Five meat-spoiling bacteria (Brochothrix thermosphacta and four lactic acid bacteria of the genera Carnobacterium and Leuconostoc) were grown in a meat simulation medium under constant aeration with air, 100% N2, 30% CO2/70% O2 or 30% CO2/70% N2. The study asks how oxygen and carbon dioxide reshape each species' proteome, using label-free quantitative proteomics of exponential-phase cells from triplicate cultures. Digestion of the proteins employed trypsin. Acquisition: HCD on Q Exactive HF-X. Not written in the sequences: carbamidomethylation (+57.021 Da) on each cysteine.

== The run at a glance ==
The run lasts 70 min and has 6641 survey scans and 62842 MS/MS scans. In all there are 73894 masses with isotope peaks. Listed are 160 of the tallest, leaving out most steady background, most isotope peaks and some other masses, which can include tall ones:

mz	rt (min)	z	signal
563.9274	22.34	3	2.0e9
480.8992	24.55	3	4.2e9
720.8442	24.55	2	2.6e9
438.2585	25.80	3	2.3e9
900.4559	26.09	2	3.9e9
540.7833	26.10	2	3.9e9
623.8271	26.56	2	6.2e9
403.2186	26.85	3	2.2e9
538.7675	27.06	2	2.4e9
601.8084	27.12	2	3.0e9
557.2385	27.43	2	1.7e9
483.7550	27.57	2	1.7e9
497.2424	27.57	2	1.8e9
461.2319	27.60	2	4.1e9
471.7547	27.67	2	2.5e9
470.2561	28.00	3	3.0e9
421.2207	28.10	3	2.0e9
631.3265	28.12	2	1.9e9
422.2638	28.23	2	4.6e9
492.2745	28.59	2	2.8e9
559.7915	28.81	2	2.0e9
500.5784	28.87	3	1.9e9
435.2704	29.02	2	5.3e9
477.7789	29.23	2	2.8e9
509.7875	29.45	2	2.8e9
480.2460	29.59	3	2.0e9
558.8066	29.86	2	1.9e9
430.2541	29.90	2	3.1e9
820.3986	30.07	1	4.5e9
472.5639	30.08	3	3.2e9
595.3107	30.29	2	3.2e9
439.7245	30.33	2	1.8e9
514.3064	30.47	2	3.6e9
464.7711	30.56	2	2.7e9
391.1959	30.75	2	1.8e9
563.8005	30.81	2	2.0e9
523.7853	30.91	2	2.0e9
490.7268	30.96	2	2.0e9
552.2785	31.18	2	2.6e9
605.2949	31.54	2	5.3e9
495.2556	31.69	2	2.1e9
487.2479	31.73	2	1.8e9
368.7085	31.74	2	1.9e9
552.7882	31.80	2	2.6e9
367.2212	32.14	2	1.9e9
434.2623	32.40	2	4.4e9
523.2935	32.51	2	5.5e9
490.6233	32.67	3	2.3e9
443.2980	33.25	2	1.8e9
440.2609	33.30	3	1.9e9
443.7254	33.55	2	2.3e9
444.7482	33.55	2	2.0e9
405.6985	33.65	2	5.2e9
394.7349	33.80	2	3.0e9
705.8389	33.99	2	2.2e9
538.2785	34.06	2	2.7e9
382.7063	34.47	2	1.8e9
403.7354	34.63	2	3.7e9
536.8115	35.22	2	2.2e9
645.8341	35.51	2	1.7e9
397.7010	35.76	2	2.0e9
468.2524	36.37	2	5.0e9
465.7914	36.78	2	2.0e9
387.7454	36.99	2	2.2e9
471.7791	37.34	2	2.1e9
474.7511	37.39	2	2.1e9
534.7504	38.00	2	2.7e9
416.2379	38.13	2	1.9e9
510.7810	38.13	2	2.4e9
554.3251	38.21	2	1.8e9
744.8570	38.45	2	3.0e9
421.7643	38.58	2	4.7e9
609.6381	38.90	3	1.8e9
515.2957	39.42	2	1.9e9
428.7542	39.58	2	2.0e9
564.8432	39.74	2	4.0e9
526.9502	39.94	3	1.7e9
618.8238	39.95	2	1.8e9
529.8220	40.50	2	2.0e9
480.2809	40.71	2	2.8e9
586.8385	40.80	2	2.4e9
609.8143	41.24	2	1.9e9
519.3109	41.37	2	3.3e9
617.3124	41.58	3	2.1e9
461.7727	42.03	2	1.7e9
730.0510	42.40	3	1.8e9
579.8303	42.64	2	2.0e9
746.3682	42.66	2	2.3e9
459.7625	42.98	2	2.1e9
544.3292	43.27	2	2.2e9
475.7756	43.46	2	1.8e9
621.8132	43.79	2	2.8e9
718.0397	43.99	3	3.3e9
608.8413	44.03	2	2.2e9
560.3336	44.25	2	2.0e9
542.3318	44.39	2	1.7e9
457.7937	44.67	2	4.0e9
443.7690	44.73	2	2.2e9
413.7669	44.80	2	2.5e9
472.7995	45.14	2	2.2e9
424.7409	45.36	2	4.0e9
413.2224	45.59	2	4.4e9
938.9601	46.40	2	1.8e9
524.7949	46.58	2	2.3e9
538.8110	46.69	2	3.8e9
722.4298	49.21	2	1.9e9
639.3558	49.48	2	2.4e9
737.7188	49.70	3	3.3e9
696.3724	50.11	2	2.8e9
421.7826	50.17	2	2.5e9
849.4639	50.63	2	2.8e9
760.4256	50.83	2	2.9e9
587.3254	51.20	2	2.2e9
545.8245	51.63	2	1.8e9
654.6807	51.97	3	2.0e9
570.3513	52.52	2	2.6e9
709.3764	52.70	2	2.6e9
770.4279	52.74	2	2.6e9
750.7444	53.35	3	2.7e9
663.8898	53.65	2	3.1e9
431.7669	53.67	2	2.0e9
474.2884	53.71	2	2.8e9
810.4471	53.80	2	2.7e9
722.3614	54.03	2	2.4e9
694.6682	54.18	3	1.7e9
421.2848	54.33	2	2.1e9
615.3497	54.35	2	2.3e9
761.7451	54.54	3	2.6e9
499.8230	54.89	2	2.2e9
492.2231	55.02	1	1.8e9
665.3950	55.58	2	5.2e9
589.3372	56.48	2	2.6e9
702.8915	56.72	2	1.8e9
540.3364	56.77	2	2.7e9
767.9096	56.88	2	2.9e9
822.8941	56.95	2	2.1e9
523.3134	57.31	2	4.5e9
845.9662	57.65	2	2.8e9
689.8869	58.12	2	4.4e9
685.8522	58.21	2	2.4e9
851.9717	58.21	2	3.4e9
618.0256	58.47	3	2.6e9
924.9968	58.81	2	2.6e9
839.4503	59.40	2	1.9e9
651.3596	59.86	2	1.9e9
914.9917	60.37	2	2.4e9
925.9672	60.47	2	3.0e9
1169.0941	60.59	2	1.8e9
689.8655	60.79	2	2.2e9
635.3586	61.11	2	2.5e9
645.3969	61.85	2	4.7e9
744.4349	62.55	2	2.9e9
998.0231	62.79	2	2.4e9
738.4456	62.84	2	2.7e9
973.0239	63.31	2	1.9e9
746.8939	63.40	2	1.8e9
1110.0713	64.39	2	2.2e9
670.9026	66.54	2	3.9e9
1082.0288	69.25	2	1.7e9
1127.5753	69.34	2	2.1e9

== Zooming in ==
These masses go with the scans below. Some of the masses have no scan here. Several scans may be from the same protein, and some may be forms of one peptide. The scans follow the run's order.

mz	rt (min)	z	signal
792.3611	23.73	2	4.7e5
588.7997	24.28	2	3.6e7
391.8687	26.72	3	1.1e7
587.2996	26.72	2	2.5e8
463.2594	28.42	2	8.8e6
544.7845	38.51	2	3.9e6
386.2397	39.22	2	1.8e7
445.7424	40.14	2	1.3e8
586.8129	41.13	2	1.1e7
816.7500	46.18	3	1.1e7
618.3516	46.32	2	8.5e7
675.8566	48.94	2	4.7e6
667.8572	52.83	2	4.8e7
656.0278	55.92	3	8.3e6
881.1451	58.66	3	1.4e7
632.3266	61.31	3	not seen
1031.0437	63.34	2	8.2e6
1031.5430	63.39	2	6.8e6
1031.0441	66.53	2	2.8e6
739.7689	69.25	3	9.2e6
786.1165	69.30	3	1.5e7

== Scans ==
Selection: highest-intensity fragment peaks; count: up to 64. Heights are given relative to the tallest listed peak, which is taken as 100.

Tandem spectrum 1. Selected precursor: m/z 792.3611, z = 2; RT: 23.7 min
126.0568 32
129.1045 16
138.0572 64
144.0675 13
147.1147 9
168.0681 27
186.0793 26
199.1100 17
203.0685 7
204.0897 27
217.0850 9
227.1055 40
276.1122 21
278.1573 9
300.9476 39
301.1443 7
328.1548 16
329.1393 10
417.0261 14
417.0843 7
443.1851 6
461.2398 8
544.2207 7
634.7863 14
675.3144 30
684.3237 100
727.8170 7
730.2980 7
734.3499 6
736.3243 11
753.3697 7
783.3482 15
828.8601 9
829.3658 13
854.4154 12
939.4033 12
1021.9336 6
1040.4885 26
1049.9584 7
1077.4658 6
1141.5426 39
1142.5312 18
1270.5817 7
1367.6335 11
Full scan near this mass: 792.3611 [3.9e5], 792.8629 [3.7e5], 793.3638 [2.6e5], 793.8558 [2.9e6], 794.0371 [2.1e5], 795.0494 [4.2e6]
Peak assignments: 147.1147 (y1 +K), 753.3697 (y7), 854.4154 (y8 +T), 1040.4885 (y10 +GE), 1141.5426 (y11 +T), 1270.5817 (y12 +E), 1367.6335 (y13 +P), 684.3237 (y13^2+), 217.0850 (b2 +TD), 443.1851 (b4 +PE), 730.2980 (b7 +TGE), 129.1045 (y1-18), 675.3144 (y13-18^2+), 783.3482 (parent-18^2+), 328.1548 (PET internal)
Best candidate: TDPETGETTTSDTTK (confidence 99%)
Source protein: Transporter (RAK27_06605, A0AAW9JUR0)

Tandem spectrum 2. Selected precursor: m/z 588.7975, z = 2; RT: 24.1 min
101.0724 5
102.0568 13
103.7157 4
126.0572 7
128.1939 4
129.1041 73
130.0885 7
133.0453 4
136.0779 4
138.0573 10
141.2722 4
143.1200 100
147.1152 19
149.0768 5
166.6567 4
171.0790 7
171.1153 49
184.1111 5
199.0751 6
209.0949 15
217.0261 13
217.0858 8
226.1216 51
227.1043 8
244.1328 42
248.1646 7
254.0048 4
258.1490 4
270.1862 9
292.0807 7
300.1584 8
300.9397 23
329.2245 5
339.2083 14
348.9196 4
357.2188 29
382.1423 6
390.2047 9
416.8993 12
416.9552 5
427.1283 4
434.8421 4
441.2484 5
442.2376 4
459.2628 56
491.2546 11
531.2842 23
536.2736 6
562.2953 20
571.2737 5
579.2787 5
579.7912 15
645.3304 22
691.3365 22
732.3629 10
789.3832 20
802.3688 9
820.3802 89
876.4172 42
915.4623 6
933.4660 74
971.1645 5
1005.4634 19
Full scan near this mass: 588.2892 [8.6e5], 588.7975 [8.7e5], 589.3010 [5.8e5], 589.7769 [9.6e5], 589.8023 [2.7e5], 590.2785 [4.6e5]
Peak assignments: 147.1152 (y1 +K), 390.2047 (y4 +GGE), 491.2546 (y5 +T), 562.2953 (y6 +A), 691.3365 (y7 +E), 820.3802 (y8 +E), 933.4660 (y9 +I), 531.2842 (y10^2+ +K), 244.1328 (b2 +DK), 357.2188 (b3 +I), 129.1041 (y1-18), 130.0885 (y1-17), 258.1490 (y2-18), 802.3688 (y8-18), 915.4623 (y9-18), 226.1216 (b2-18), 227.1043 (b2-17), 339.2083 (b3-18), 329.2245 (a3), 579.7912 (parent-18^2+), 102.0568 (E immonium)
Best candidate: DKIEEATGGEK (confidence 99%)
Source protein: Response regulator transcription factor (RAK27_15070, A0AAW9JWJ3)

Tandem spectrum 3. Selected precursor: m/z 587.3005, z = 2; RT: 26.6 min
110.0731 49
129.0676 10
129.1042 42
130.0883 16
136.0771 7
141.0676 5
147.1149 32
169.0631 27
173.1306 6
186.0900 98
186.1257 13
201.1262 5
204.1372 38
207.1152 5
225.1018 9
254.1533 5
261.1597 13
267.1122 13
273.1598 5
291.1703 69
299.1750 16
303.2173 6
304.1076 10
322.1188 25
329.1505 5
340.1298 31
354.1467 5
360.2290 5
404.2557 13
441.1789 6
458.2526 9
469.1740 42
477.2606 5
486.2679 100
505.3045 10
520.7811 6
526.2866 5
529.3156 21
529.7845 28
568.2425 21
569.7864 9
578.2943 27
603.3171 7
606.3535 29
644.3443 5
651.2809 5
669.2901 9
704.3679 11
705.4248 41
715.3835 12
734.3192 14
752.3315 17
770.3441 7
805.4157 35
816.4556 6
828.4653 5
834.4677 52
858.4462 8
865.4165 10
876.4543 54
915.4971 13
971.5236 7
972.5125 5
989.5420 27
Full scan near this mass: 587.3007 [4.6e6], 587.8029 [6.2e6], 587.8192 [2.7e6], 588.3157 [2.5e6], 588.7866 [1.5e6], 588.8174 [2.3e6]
Peak assignments: 147.1149 (y1 +K), 204.1372 (y2 +G), 291.1703 (y3 +S), 404.2557 (y4 +I), 505.3045 (y5 +T), 606.3535 (y6 +T), 705.4248 (y7 +V), 834.4677 (y8 +E), 971.5236 (y9 +H), 486.2679 (y9^2+), 529.7845 (y10^2+ +S), 340.1298 (b3 +DSH), 469.1740 (b4 +E), 568.2425 (b5 +V), 669.2901 (b6 +T), 770.3441 (b7 +T), 129.1042 (y1-18), 130.0883 (y1-17), 186.1257 (y2-18), 273.1598 (y3-18), 816.4556 (y8-18), 477.2606 (y9-18^2+), 520.7811 (y10-18^2+), 322.1188 (b3-18), 651.2809 (b6-18), 752.3315 (b7-18), 865.4165 (b8-18), 441.1789 (a4), 578.2943 (parent-18^2+), 173.1306 (VT-28 internal), 201.1262 (VT internal), 225.1018 (SH internal), 267.1122 (HE internal), 354.1467 (SHE internal), 110.0731 (H immonium)
Best candidate: DSHEVTTISGK (confidence 99%)
Source protein: Response regulator transcription factor (RAK27_15070, A0AAW9JWJ3)

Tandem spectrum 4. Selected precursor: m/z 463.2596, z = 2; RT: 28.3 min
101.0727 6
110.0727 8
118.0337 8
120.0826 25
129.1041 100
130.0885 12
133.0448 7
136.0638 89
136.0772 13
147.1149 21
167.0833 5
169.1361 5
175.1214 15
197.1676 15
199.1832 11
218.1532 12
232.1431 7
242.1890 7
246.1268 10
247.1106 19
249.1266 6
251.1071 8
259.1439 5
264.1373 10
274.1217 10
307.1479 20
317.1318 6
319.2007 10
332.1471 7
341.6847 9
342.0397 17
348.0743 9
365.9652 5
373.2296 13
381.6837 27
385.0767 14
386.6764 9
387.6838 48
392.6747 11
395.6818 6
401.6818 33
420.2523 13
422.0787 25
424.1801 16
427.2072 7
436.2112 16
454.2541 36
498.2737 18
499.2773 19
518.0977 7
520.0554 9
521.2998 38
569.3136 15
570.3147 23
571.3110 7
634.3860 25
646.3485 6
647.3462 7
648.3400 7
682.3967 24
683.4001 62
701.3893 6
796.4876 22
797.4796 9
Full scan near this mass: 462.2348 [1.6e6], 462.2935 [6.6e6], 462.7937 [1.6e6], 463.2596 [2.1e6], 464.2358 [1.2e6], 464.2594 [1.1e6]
Peak assignments: 147.1149 (y1 +K), 218.1532 (y2 +A), 319.2007 (y3 +T), 420.2523 (y4 +T), 521.2998 (y5 +T), 634.3860 (y6 +I), 129.1041 (y1-18), 130.0885 (y1-17), 274.1217 (b2-18), 101.0727 (a1), 264.1373 (a2), 454.2541 (parent-18^2+), 136.0772 (Y immonium)
Best candidate: QYITTTAK (confidence 99%)
Source protein: Transporter (RAK27_06605, A0AAW9JUR0)

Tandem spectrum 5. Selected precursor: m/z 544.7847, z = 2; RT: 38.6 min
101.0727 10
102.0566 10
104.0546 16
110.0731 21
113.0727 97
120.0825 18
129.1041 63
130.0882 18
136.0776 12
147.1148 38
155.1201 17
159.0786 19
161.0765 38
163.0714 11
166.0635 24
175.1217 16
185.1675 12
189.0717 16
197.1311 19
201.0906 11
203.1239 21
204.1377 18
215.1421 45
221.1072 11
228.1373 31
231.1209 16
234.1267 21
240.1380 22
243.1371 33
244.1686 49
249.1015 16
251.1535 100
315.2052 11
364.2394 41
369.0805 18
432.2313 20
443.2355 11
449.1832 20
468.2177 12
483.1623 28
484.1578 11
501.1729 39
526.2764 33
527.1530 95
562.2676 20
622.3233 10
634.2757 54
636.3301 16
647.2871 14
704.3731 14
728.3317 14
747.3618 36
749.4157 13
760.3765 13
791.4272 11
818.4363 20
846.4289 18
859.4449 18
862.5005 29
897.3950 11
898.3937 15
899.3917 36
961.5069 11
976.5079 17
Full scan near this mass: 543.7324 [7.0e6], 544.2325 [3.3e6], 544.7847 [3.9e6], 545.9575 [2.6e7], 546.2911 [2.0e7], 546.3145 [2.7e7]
Peak assignments: 147.1148 (y1 +K), 204.1377 (y2 +G), 634.2757 (y6), 747.3618 (y7 +L), 846.4289 (y8 +V), 243.1371 (b2 +EL), 129.1041 (y1-18), 130.0882 (y1-17), 102.0566 (a1), 215.1421 (a2)
Best candidate: ELVLGEEDGK (confidence 99%)
Source protein: Transporter (RAK27_06605, A0AAW9JUR0)

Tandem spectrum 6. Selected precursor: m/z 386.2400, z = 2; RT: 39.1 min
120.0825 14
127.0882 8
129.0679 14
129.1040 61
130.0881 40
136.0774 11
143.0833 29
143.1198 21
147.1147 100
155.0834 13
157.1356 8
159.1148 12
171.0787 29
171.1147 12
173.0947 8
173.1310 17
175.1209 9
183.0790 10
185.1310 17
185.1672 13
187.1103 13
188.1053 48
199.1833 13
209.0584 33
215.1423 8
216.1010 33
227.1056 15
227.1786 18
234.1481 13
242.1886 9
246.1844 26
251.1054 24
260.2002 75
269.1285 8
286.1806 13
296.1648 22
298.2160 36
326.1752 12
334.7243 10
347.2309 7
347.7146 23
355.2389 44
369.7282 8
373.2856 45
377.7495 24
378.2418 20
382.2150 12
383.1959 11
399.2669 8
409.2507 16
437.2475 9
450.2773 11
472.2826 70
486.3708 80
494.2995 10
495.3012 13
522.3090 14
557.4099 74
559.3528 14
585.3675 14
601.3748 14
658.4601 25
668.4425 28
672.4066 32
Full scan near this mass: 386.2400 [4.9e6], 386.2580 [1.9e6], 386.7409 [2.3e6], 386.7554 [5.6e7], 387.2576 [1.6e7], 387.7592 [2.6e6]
Peak assignments: 147.1147 (y1 +K), 246.1844 (y2 +V), 472.2826 (y4 +PE), 585.3675 (y5 +I), 672.4066 (y6 +S), 187.1103 (b2 +VS), 129.1040 (y1-18), 130.0881 (y1-17), 159.1148 (a2)
Best candidate: VSIPEVK (confidence 50%)
Source protein: Transporter (RAK27_06605, A0AAW9JUR0), if the peptide is right
Probably mixed in: NTALIIK, charge 2, m/z 386.76; its peaks: 216.1010 (b2), 260.2002 (y2), 373.2856 (y3), 486.3708 (y4), 557.4099 (y5), 658.4601 (y6)

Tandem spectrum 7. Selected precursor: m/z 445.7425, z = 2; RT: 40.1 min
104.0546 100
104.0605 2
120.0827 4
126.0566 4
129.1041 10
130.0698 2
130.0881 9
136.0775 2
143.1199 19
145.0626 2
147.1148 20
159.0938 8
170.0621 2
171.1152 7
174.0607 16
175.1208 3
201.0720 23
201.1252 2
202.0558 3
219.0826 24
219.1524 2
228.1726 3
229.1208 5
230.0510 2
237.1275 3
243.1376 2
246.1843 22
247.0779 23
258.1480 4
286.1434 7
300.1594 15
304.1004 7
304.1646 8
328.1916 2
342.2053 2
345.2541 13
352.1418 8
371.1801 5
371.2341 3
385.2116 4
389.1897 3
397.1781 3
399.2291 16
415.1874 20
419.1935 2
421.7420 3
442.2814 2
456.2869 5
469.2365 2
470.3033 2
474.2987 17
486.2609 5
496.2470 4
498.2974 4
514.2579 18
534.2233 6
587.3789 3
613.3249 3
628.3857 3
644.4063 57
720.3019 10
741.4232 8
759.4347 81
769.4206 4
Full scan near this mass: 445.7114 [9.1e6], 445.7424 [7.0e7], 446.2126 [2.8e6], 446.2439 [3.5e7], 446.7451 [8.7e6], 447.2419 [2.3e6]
Peak assignments: 147.1148 (y1 +K), 246.1843 (y2 +V), 345.2541 (y3 +V), 474.2987 (y4 +E), 587.3789 (y5 +I), 644.4063 (y6 +G), 759.4347 (y7 +D), 247.0779 (b2 +MD), 304.1004 (b3 +G), 129.1041 (y1-18), 130.0881 (y1-17), 228.1726 (y2-18), 456.2869 (y4-18), 741.4232 (y7-18), 219.0826 (a2), 143.1199 (GI-28 internal), 171.1152 (GI internal), 201.1252 (EV-28 internal), 229.1208 (EV internal), 243.1376 (IE internal), 286.1434 (DGI internal), 300.1594 (GIE internal), 328.1916 (EVV internal), 342.2053 (IEV internal), 399.2291 (GIEV internal), 415.1874 (DGIE internal), 104.0546 (M immonium)
Best candidate: MDGIEVVK (confidence 99%)
Source protein: Response regulator transcription factor (RAK27_15070, A0AAW9JWJ3)

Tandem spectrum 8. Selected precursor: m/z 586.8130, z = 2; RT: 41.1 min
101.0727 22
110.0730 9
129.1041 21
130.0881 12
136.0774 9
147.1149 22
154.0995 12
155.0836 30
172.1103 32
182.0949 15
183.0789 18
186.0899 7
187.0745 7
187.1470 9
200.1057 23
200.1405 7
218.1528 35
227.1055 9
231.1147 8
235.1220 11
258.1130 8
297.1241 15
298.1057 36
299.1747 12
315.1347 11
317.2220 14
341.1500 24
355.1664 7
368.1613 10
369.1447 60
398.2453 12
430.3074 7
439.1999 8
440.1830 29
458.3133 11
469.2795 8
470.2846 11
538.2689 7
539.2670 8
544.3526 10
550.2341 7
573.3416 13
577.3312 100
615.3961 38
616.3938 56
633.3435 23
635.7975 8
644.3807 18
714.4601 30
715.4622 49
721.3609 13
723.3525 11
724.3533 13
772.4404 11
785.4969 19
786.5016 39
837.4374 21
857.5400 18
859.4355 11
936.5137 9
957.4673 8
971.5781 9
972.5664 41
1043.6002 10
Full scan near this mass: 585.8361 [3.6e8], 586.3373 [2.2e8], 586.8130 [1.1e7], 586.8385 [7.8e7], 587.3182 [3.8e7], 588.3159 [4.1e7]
Peak assignments: 147.1149 (y1 +K), 957.4673 (y9), 130.0881 (y1-17), 724.3533 (y7-17), 187.1470 (a2), 136.0774 (Y immonium)
Best candidate: LTSEGFYVAGK with an M+1 precursor (confidence 30%)
Source protein: Transporter (RAK27_06605, A0AAW9JUR0), if the peptide is right

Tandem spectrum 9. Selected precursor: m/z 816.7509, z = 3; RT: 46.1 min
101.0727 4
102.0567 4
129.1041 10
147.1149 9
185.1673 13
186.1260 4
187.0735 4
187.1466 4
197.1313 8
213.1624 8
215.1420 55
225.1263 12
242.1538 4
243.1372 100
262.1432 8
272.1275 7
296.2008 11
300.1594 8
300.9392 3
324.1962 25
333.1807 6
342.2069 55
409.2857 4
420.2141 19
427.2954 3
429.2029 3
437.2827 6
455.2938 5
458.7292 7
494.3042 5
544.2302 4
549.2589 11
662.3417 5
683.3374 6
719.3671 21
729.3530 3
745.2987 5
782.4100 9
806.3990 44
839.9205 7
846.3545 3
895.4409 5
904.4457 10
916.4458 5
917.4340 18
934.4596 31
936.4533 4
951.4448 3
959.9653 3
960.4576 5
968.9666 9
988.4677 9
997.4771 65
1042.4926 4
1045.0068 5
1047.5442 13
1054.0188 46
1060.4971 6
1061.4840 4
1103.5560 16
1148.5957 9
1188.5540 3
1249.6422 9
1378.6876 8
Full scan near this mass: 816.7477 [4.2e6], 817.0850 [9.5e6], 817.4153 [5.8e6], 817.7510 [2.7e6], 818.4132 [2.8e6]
Peak assignments: 147.1149 (y1 +K), 262.1432 (y2 +D), 333.1807 (y3 +A), 420.2141 (y4 +S), 549.2589 (y5 +E), 662.3417 (y6 +L), 719.3671 (y7 +G), 806.3990 (y8 +S), 934.4596 (y9 +Q), 1047.5442 (y10 +I), 1148.5957 (y11 +T), 1249.6422 (y12 +T), 1378.6876 (y13 +E), 782.4100 (y15^2+ +GK), 839.9205 (y16^2+ +D), 904.4457 (y17^2+ +E), 968.9666 (y18^2+ +E), 997.4771 (y19^2+ +G), 1054.0188 (y20^2+ +L), 1103.5560 (y21^2+ +V), 243.1372 (b2 +EL), 342.2069 (b3 +V), 455.2938 (b4 +L), 129.1041 (y1-18), 916.4458 (y9-18), 917.4340 (y9-17), 458.7292 (y9-18^2+), 895.4409 (y17-18^2+), 959.9653 (y18-18^2+), 960.4576 (y18-17^2+), 988.4677 (y19-18^2+), 1045.0068 (y20-18^2+), 225.1263 (b2-18), 324.1962 (b3-18), 437.2827 (b4-18), 494.3042 (b5-18), 102.0567 (a1), 215.1420 (a2), 427.2954 (a4), 185.1673 (LV-28 internal), 186.1260 (GK internal), 187.0735 (GE internal), 213.1624 (LV internal), 242.1538 (IQ internal), 300.1594 (LGE internal), 429.2029 (LGEE internal), 101.0727 (Q immonium)
Best candidate: ELVLGEEDGKETTIQSGLESADK (confidence 99%)
Source protein: Transporter (RAK27_06605, A0AAW9JUR0)

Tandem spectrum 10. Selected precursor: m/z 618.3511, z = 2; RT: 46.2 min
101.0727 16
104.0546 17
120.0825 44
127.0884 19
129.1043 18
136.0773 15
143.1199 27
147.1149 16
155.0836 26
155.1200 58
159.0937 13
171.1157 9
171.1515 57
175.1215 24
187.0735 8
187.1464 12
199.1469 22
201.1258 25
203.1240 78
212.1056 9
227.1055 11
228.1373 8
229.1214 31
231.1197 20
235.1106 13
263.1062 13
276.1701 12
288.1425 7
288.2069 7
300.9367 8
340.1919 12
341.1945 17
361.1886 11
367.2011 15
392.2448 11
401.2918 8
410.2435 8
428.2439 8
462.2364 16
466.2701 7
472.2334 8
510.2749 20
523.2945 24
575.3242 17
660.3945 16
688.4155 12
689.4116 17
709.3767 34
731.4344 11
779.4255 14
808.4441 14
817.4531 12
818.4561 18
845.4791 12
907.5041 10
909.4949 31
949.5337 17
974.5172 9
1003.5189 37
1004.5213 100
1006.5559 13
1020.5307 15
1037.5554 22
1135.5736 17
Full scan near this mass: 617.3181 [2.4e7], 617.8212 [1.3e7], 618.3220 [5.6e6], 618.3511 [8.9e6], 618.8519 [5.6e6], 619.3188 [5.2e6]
Peak assignments: 147.1149 (y1 +K), 367.2011 (y3 +GY), 466.2701 (y4 +V), 523.2945 (y5 +G), 709.3767 (y6 +W), 808.4441 (y7 +V), 909.4949 (y8 +T), 1037.5554 (y9 +Q), 199.1469 (b2 +VV), 129.1043 (y1-18), 1020.5307 (y9-17), 510.2749 (y9-18^2+), 410.2435 (b4-18), 171.1515 (a2), 101.0727 (Q immonium), 136.0773 (Y immonium), 159.0937 (W immonium)
Best candidate: VVQTVWGVGYK (confidence 99%)
Source protein: Response regulator transcription factor (RAK27_15070, A0AAW9JWJ3)
Probably mixed in: FDENACVIIR, charge 2, m/z 618.81; its peaks: 175.1215 (y1), 263.1062 (b2), 288.2069 (y2), 401.2918 (y3), 660.3945 (y5), 731.4344 (y6), 845.4791 (y7), 974.5172 (y8)

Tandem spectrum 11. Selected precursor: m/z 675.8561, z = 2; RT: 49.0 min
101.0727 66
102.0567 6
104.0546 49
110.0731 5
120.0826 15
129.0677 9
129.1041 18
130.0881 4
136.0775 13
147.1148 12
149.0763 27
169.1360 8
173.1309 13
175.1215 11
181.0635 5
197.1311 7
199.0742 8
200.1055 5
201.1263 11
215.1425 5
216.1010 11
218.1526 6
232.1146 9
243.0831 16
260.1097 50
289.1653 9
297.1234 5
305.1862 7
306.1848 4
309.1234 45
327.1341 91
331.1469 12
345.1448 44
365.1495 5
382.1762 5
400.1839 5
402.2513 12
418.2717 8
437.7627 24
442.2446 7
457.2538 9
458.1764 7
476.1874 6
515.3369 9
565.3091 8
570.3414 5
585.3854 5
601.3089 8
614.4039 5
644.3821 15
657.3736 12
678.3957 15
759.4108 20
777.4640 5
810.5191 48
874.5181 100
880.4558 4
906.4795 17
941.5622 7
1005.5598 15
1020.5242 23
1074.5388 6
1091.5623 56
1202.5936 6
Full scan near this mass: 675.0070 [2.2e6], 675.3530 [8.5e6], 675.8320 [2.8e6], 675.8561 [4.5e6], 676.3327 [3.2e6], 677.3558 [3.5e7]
Peak assignments: 147.1148 (y1 +K), 218.1526 (y2 +A), 305.1862 (y3 +S), 418.2717 (y4 +L), 565.3091 (y5 +M[Oxidation]), 678.3957 (y6 +L), 777.4640 (y7 +V), 874.5181 (y8 +P), 437.7627 (y8^2+), 1005.5598 (y9 +M), 345.1448 (b3 +ESQ), 476.1874 (b4 +M), 129.1041 (y1-18), 130.0881 (y1-17), 201.1263 (y2-17), 810.5191 (y8-64), 941.5622 (y9-64), 199.0742 (b2-18), 327.1341 (b3-18), 458.1764 (b4-18), 102.0567 (a1), 457.2538 (PVLM[Oxidation] internal), 570.3414 (PVLM[Oxidation]L internal), 657.3736 (PVLM[Oxidation]LS internal), 101.0727 (Q immonium), 104.0546 (M immonium)
Best candidate: ESQMPVLM[Oxidation]LSAK with an M+1 precursor (confidence 99%)
Source protein: Response regulator transcription factor (RAK27_15070, A0AAW9JWJ3)

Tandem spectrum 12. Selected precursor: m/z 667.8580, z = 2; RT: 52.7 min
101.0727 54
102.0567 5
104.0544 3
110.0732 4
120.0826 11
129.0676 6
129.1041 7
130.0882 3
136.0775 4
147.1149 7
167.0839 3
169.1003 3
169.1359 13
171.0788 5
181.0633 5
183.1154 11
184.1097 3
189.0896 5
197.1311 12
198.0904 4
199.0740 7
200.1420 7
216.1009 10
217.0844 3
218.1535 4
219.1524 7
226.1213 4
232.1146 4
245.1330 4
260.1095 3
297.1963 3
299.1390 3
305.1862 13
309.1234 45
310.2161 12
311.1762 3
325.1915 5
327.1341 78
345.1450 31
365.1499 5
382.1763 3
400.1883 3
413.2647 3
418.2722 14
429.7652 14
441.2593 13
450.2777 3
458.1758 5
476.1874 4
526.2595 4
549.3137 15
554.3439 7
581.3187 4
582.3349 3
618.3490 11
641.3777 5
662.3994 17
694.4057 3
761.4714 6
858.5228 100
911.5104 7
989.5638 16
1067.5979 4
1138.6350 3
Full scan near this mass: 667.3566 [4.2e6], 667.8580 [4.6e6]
Peak assignments: 147.1149 (y1 +K), 218.1535 (y2 +A), 305.1862 (y3 +S), 418.2722 (y4 +L), 549.3137 (y5 +M), 662.3994 (y6 +L), 761.4714 (y7 +V), 858.5228 (y8 +P), 429.7652 (y8^2+), 989.5638 (y9 +M), 217.0844 (b2 +ES), 345.1450 (b3 +Q), 476.1874 (b4 +M), 129.1041 (y1-18), 130.0882 (y1-17), 200.1420 (y2-18), 199.0740 (b2-18), 327.1341 (b3-18), 458.1758 (b4-18), 102.0567 (a1), 189.0896 (a2), 169.1359 (PV-28 internal), 197.1311 (PV internal), 198.0904 (SQ-18 internal), 216.1009 (SQ internal), 232.1146 (QM-28 internal), 245.1330 (LM internal), 260.1095 (QM internal), 310.2161 (PVL internal), 441.2593 (MPVL internal), 554.3439 (PVLML internal), 641.3777 (PVLMLS internal), 101.0727 (Q immonium), 104.0544 (M immonium)
Best candidate: ESQMPVLMLSAK with an M+1 precursor (confidence 99%)
Source protein: Response regulator transcription factor (RAK27_15070, A0AAW9JWJ3)

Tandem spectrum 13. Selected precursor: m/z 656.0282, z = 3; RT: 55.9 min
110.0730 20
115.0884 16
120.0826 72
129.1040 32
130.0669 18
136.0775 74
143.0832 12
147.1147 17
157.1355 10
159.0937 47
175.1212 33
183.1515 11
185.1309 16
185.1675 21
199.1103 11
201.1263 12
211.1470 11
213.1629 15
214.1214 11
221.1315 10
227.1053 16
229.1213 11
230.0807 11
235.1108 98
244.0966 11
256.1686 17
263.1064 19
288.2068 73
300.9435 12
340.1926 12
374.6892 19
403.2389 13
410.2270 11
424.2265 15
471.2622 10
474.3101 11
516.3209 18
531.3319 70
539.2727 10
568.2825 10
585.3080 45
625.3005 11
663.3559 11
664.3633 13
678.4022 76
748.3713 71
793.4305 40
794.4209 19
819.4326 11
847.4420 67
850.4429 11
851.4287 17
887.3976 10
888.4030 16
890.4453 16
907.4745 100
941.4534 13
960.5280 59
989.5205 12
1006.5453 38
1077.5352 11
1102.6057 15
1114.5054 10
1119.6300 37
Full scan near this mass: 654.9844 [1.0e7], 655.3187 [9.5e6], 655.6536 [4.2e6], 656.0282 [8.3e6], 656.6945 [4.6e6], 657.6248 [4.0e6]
Peak assignments: 175.1212 (y1 +R), 288.2068 (y2 +I), 474.3101 (y4 +SV), 531.3319 (y5 +G), 678.4022 (y6 +F), 793.4305 (y7 +D), 907.4745 (y8 +N), 1006.5453 (y9 +V), 1119.6300 (y10 +L), 471.2622 (b5), 585.3080 (b6 +N), 748.3713 (b7 +Y), 374.6892 (b7^2+), 847.4420 (b8 +V), 424.2265 (b8^2+), 960.5280 (b9 +L), 890.4453 (y8-17), 989.5205 (y9-17), 1102.6057 (y10-17), 227.1053 (b2-17), 568.2825 (b6-17), 185.1675 (VL-28 internal), 213.1629 (VL internal), 214.1214 (VN internal), 230.0807 (ND internal), 235.1108 (DF-28 internal), 244.0966 (DGA internal), 263.1064 (DF internal), 120.0826 (F immonium), 136.0775 (Y immonium)
Best candidate: KDGAVNYVLVNDFGSVIR (confidence 99%)
Source protein: Transporter (RAK27_06605, A0AAW9JUR0)

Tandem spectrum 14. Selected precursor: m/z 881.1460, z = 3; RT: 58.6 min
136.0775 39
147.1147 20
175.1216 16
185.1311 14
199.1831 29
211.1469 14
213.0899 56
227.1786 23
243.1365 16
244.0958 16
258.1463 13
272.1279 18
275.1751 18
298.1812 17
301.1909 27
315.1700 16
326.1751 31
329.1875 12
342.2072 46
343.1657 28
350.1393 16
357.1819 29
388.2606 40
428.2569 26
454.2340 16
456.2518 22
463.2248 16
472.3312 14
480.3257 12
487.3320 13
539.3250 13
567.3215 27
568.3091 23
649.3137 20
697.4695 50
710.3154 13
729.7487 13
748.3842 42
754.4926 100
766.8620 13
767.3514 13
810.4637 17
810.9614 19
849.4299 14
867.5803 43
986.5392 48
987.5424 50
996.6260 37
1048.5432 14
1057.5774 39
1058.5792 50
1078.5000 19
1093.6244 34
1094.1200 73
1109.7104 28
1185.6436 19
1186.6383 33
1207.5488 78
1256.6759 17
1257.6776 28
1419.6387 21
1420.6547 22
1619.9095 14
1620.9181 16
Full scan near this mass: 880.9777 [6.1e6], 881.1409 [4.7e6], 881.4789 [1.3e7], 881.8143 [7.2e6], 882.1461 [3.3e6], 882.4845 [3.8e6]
Peak assignments: 147.1147 (y1 +K), 275.1751 (y2 +Q), 388.2606 (y3 +I), 487.3320 (y4 +V), 697.4695 (y6 +PL), 754.4926 (y7 +G), 867.5803 (y8 +I), 996.6260 (y9 +E), 1109.7104 (y10 +L), 649.3137 (b5), 748.3842 (b6 +V), 849.4299 (b7 +T), 1078.5000 (b9 +ND), 1207.5488 (b10 +E), 1419.6387 (b12 +PD), 710.3154 (b12^2+), 766.8620 (b13^2+ +I), 258.1463 (y2-17), 315.1700 (VTN internal), 326.1751 (PDI internal), 329.1875 (QVT internal), 342.2072 (DIL internal), 568.3091 (PDILE internal), 136.0775 (Y immonium)
Best candidate: RSNYQVTNDEPDILEIGPLVIQK (confidence 99%)
Source protein: Response regulator transcription factor (RAK27_15070, A0AAW9JWJ3)

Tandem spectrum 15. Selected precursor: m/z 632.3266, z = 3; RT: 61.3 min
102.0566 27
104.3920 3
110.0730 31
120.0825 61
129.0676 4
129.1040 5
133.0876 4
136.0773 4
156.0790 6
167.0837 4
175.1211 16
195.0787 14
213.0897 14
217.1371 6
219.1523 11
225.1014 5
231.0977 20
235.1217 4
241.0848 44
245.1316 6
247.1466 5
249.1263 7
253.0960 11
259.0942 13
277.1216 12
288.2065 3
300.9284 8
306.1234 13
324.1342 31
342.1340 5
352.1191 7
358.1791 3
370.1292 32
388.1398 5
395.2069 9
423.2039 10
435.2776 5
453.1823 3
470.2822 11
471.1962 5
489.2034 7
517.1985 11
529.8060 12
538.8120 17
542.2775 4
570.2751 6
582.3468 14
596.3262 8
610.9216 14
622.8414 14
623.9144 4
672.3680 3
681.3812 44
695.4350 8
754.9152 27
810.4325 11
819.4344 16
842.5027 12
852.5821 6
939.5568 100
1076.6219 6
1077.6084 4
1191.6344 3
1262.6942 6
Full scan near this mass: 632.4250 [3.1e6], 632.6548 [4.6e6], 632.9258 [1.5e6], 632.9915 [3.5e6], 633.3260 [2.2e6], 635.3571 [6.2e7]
Peak assignments: nothing assigned
Best candidate: not identified

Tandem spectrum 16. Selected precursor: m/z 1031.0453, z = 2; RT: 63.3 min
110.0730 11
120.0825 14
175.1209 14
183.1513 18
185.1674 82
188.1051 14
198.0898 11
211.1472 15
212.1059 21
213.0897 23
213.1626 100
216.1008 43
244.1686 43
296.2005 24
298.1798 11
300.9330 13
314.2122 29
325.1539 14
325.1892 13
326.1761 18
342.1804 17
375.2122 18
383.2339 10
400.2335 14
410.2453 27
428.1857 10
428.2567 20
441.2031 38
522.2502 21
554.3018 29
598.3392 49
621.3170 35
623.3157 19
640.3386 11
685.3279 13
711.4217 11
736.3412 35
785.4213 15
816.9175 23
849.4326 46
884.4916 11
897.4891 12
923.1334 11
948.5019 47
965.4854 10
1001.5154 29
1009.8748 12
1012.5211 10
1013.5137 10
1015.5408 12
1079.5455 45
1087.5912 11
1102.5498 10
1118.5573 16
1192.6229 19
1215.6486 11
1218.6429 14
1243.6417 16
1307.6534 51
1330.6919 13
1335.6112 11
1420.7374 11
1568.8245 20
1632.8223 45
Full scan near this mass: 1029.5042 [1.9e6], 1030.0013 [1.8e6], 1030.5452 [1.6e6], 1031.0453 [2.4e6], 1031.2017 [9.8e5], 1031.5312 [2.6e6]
Peak assignments: 244.1686 (y2 +PK), 375.2122 (y3 +M), 522.2502 (y4 +M[Oxidation]), 621.3170 (y5 +V), 736.3412 (y6 +D), 849.4326 (y7 +L), 948.5019 (y8 +V), 1079.5455 (y9 +M), 1192.6229 (y10 +L), 1307.6534 (y11 +D), 1420.7374 (y12 +I), 1632.8223 (y14 +PD), 816.9175 (y14^2+), 213.1626 (b2 +IV), 314.2122 (b3 +T), 428.2567 (b4 +N), 640.3386 (b6 +PD), 1015.5408 (y9-64), 1568.8245 (y14-64), 965.4854 (y17-17^2+), 296.2005 (b3-18), 410.2453 (b4-18), 623.3157 (b6-17), 185.1674 (a2), 188.1051 (TN-28 internal), 198.0898 (TN-18 internal), 212.1059 (NP internal), 213.0897 (PD internal), 216.1008 (TN internal), 326.1761 (PDI internal), 428.1857 (TNPD internal), 441.2031 (PDID internal), 685.3279 (PDIDLM internal)
Best candidate: IVTNPDIDLMVLDVM[Oxidation]MPK with an M+1 precursor (confidence 95%)
Source protein: Response regulator transcription factor (RAK27_15070, A0AAW9JWJ3)

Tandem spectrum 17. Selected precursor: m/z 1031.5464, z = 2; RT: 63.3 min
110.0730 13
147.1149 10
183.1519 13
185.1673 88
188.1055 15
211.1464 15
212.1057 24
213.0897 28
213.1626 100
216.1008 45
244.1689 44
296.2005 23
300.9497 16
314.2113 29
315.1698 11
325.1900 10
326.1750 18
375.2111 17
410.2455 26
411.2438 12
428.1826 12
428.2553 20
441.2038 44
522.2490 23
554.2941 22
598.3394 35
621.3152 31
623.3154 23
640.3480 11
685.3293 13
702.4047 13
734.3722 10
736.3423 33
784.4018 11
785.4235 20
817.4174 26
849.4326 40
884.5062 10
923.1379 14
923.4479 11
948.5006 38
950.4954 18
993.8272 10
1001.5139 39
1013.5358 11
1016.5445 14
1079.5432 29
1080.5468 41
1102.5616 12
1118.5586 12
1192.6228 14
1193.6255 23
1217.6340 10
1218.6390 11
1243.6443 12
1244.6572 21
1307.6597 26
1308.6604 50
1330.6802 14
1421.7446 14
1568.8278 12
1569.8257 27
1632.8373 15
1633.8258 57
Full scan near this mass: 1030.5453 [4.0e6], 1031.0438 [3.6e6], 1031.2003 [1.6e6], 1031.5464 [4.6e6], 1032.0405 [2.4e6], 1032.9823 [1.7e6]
Peak assignments: 147.1149 (y1 +K), 244.1689 (y2 +P), 375.2111 (y3 +M), 522.2490 (y4 +M[Oxidation]), 621.3152 (y5 +V), 736.3423 (y6 +D), 849.4326 (y7 +L), 948.5006 (y8 +V), 1079.5432 (y9 +M), 1192.6228 (y10 +L), 1307.6597 (y11 +D), 1632.8373 (y14 +PDI), 213.1626 (b2 +IV), 314.2113 (b3 +T), 428.2553 (b4 +N), 884.5062 (y8-64), 1568.8278 (y14-64), 296.2005 (b3-18), 410.2455 (b4-18), 623.3154 (b6-17), 1421.7446 (b13-18), 185.1673 (a2), 188.1055 (TN-28 internal), 212.1057 (NP internal), 213.0897 (PD internal), 216.1008 (TN internal), 315.1698 (VTN internal), 326.1750 (PDI internal), 428.1826 (TNPD internal), 441.2038 (PDID internal), 685.3293 (PDIDLM internal), 1080.5468 (y9 isotope), 1193.6255 (y10 isotope), 1308.6604 (y11 isotope), 1569.8257 (y14-64 isotope)
Best candidate: IVTNPDIDLMVLDVM[Oxidation]MPK with an M+2 precursor (confidence 95%)
Source protein: Response regulator transcription factor (RAK27_15070, A0AAW9JWJ3)

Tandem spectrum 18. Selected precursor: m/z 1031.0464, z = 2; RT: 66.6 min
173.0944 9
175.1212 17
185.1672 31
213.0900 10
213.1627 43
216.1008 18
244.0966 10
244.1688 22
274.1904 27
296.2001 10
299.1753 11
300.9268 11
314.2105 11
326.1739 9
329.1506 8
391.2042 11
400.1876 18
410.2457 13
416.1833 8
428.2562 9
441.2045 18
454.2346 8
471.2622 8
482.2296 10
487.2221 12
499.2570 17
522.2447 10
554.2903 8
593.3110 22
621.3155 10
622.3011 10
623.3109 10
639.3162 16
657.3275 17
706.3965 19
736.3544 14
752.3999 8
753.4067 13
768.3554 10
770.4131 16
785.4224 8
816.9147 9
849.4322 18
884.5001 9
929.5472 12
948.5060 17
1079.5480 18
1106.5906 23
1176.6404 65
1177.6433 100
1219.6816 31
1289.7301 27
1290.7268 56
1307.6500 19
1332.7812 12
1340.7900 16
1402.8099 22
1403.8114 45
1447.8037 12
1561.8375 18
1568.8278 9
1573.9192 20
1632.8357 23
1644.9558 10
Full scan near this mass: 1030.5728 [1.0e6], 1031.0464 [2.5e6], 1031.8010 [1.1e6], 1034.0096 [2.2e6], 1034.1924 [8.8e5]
Peak assignments: 244.1688 (y2 +PK), 391.2042 (y3 +M[Oxidation]), 522.2447 (y4 +M), 621.3155 (y5 +V), 736.3544 (y6 +D), 849.4322 (y7 +L), 948.5060 (y8 +V), 1079.5480 (y9 +M), 1307.6500 (y11 +DL), 1632.8357 (y14 +PDI), 816.9147 (y14^2+), 213.1627 (b2 +IV), 314.2105 (b3 +T), 428.2562 (b4 +N), 884.5001 (y8-64), 1568.8278 (y14-64), 296.2001 (b3-18), 410.2457 (b4-18), 623.3109 (b6-17), 185.1672 (a2), 326.1739 (PDI internal), 441.2045 (PDID internal), 554.2903 (PDIDL internal)
Best candidate: IVTNPDIDLMVLDVMM[Oxidation]PK with an M+1 precursor (confidence 95%)
Source protein: Response regulator transcription factor (RAK27_15070, A0AAW9JWJ3)

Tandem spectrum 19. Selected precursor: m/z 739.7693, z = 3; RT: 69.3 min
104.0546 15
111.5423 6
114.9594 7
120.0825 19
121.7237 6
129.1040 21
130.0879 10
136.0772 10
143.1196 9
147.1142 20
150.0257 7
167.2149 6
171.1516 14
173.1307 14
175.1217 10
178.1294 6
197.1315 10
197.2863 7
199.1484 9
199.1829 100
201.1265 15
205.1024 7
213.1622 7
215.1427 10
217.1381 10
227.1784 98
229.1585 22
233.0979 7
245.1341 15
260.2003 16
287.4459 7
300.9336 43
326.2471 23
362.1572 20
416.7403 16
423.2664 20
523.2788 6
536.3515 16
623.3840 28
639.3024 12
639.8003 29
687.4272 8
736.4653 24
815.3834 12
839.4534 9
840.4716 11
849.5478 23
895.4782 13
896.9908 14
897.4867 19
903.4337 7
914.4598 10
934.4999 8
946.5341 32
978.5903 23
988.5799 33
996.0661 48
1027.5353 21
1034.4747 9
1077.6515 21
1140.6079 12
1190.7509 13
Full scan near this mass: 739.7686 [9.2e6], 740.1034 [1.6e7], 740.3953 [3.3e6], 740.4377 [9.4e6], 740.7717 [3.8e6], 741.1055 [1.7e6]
Peak assignments: 147.1142 (y1 +K), 260.2003 (y2 +I), 423.2664 (y3 +Y), 536.3515 (y4 +I), 623.3840 (y5 +S), 736.4653 (y6 +L), 849.5478 (y7 +L), 978.5903 (y8 +E), 1077.6515 (y9 +V), 1190.7509 (y10 +I), 839.4534 (y14^2+), 896.9908 (y15^2+ +D), 946.5341 (y16^2+ +V), 996.0661 (y17^2+ +V), 227.1784 (b2 +IL), 326.2471 (b3 +V), 1027.5353 (b9), 1140.6079 (b10 +I), 129.1040 (y1-18), 130.0879 (y1-17), 199.1829 (a2), 173.1307 (LS-28 internal), 201.1265 (LS internal), 213.1622 (LV internal), 136.0772 (Y immonium), 897.4867 (y15^2+ isotope)
Best candidate: ILVVDDDKEIVELLSIYIK (confidence 99%)
Source protein: Response regulator transcription factor (RAK27_15070, A0AAW9JWJ3)

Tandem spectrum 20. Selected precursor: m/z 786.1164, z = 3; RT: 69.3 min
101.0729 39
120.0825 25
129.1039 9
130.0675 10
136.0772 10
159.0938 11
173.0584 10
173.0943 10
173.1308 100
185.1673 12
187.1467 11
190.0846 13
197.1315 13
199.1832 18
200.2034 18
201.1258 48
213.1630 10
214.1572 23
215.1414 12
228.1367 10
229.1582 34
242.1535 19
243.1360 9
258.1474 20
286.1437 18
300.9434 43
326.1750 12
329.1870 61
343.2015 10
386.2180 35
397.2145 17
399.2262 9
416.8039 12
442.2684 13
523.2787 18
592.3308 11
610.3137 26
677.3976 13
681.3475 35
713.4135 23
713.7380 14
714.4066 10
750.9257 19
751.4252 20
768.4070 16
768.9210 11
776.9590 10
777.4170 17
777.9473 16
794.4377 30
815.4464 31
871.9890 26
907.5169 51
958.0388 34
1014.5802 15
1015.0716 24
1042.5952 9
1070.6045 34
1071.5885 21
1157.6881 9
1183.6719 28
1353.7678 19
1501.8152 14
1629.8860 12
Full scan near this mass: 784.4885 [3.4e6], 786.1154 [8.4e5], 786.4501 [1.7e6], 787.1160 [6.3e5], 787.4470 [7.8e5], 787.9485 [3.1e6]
Peak assignments: 386.2180 (y3 +PNR), 523.2787 (y4 +H), 610.3137 (y5 +S), 681.3475 (y6 +A), 794.4377 (y7 +L), 907.5169 (y8 +L), 1070.6045 (y9 +Y), 1183.6719 (y10 +L), 592.3308 (y10^2+), 1353.7678 (y12 +GI), 677.3976 (y12^2+), 750.9257 (y13^2+ +F), 1629.8860 (y14 +E), 815.4464 (y14^2+), 871.9890 (y15^2+ +L), 958.0388 (y17^2+ +TA), 1014.5802 (y18^2+ +L), 201.1258 (b2 +SI), 329.1870 (b3 +Q), 442.2684 (b4 +L), 777.4170 (y7-17), 173.1308 (a2), 173.0943 (TA internal), 187.1467 (LT-28 internal), 197.1315 (LT-18 internal), 214.1572 (IQ-28 internal), 215.1414 (LT internal), 242.1535 (IQ internal), 243.1360 (LE internal), 343.2015 (QLT internal), 101.0729 (Q immonium), 120.0825 (F immonium), 136.0772 (Y immonium), 751.4252 (y13^2+ isotope)
Best candidate: SIQLTALEFGILYLLASHPNR (confidence 99%)
Source protein: Response regulator transcription factor (RAK27_15070, A0AAW9JWJ3)

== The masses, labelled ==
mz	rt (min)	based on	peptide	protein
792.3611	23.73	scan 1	TDPETGETTTSDTTK	Transporter (A0AAW9JUR0)
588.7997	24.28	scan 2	DKIEEATGGEK	Response regulator transcription factor (A0AAW9JWJ3)
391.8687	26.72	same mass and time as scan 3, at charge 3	DSHEVTTISGK	Response regulator transcription factor (A0AAW9JWJ3)
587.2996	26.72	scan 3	DSHEVTTISGK	Response regulator transcription factor (A0AAW9JWJ3)
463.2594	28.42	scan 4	QYITTTAK	Transporter (A0AAW9JUR0)
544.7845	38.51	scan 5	ELVLGEEDGK	Transporter (A0AAW9JUR0)
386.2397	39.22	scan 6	VSIPEVK (uncertain)	Transporter (A0AAW9JUR0), if the peptide is right
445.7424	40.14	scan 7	MDGIEVVK	Response regulator transcription factor (A0AAW9JWJ3)
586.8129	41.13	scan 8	LTSEGFYVAGK with an M+1 precursor (only a guess)	Transporter (A0AAW9JUR0), if the peptide is right
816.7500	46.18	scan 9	ELVLGEEDGKETTIQSGLESADK	Transporter (A0AAW9JUR0)
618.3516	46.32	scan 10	VVQTVWGVGYK	Response regulator transcription factor (A0AAW9JWJ3)
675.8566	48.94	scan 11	ESQMPVLM[Oxidation]LSAK with an M+1 precursor	Response regulator transcription factor (A0AAW9JWJ3)
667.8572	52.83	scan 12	ESQMPVLMLSAK with an M+1 precursor	Response regulator transcription factor (A0AAW9JWJ3)
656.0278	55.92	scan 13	KDGAVNYVLVNDFGSVIR	Transporter (A0AAW9JUR0)
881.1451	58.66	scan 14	RSNYQVTNDEPDILEIGPLVIQK	Response regulator transcription factor (A0AAW9JWJ3)
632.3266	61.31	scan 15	unknown	-
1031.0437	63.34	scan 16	IVTNPDIDLMVLDVM[Oxidation]MPK with an M+1 precursor	Response regulator transcription factor (A0AAW9JWJ3)
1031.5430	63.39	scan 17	IVTNPDIDLMVLDVM[Oxidation]MPK with an M+2 precursor	Response regulator transcription factor (A0AAW9JWJ3)
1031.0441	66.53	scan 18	IVTNPDIDLMVLDVMM[Oxidation]PK with an M+1 precursor	Response regulator transcription factor (A0AAW9JWJ3)
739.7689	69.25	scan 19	ILVVDDDKEIVELLSIYIK	Response regulator transcription factor (A0AAW9JWJ3)
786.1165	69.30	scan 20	SIQLTALEFGILYLLASHPNR	Response regulator transcription factor (A0AAW9JWJ3)

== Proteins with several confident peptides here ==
- Scans 1, 4, 5, 9 and 13: 5 peptides of Transporter (RAK27_06605, A0AAW9JUR0). These scans cover residues 138-152, 186-193, 322-339 and 341-363 of its 398 residues. Scans 6 and 8 may belong here too.
- Scans 2, 3, 7, 10, 11, 12, 14, 16, 17, 18, 19 and 20: 9 peptides of Response regulator transcription factor (RAK27_15070, A0AAW9JWJ3). These scans cover residues 3-21, 40-65, 70-81, 118-172 and 204-225 of its 229 residues.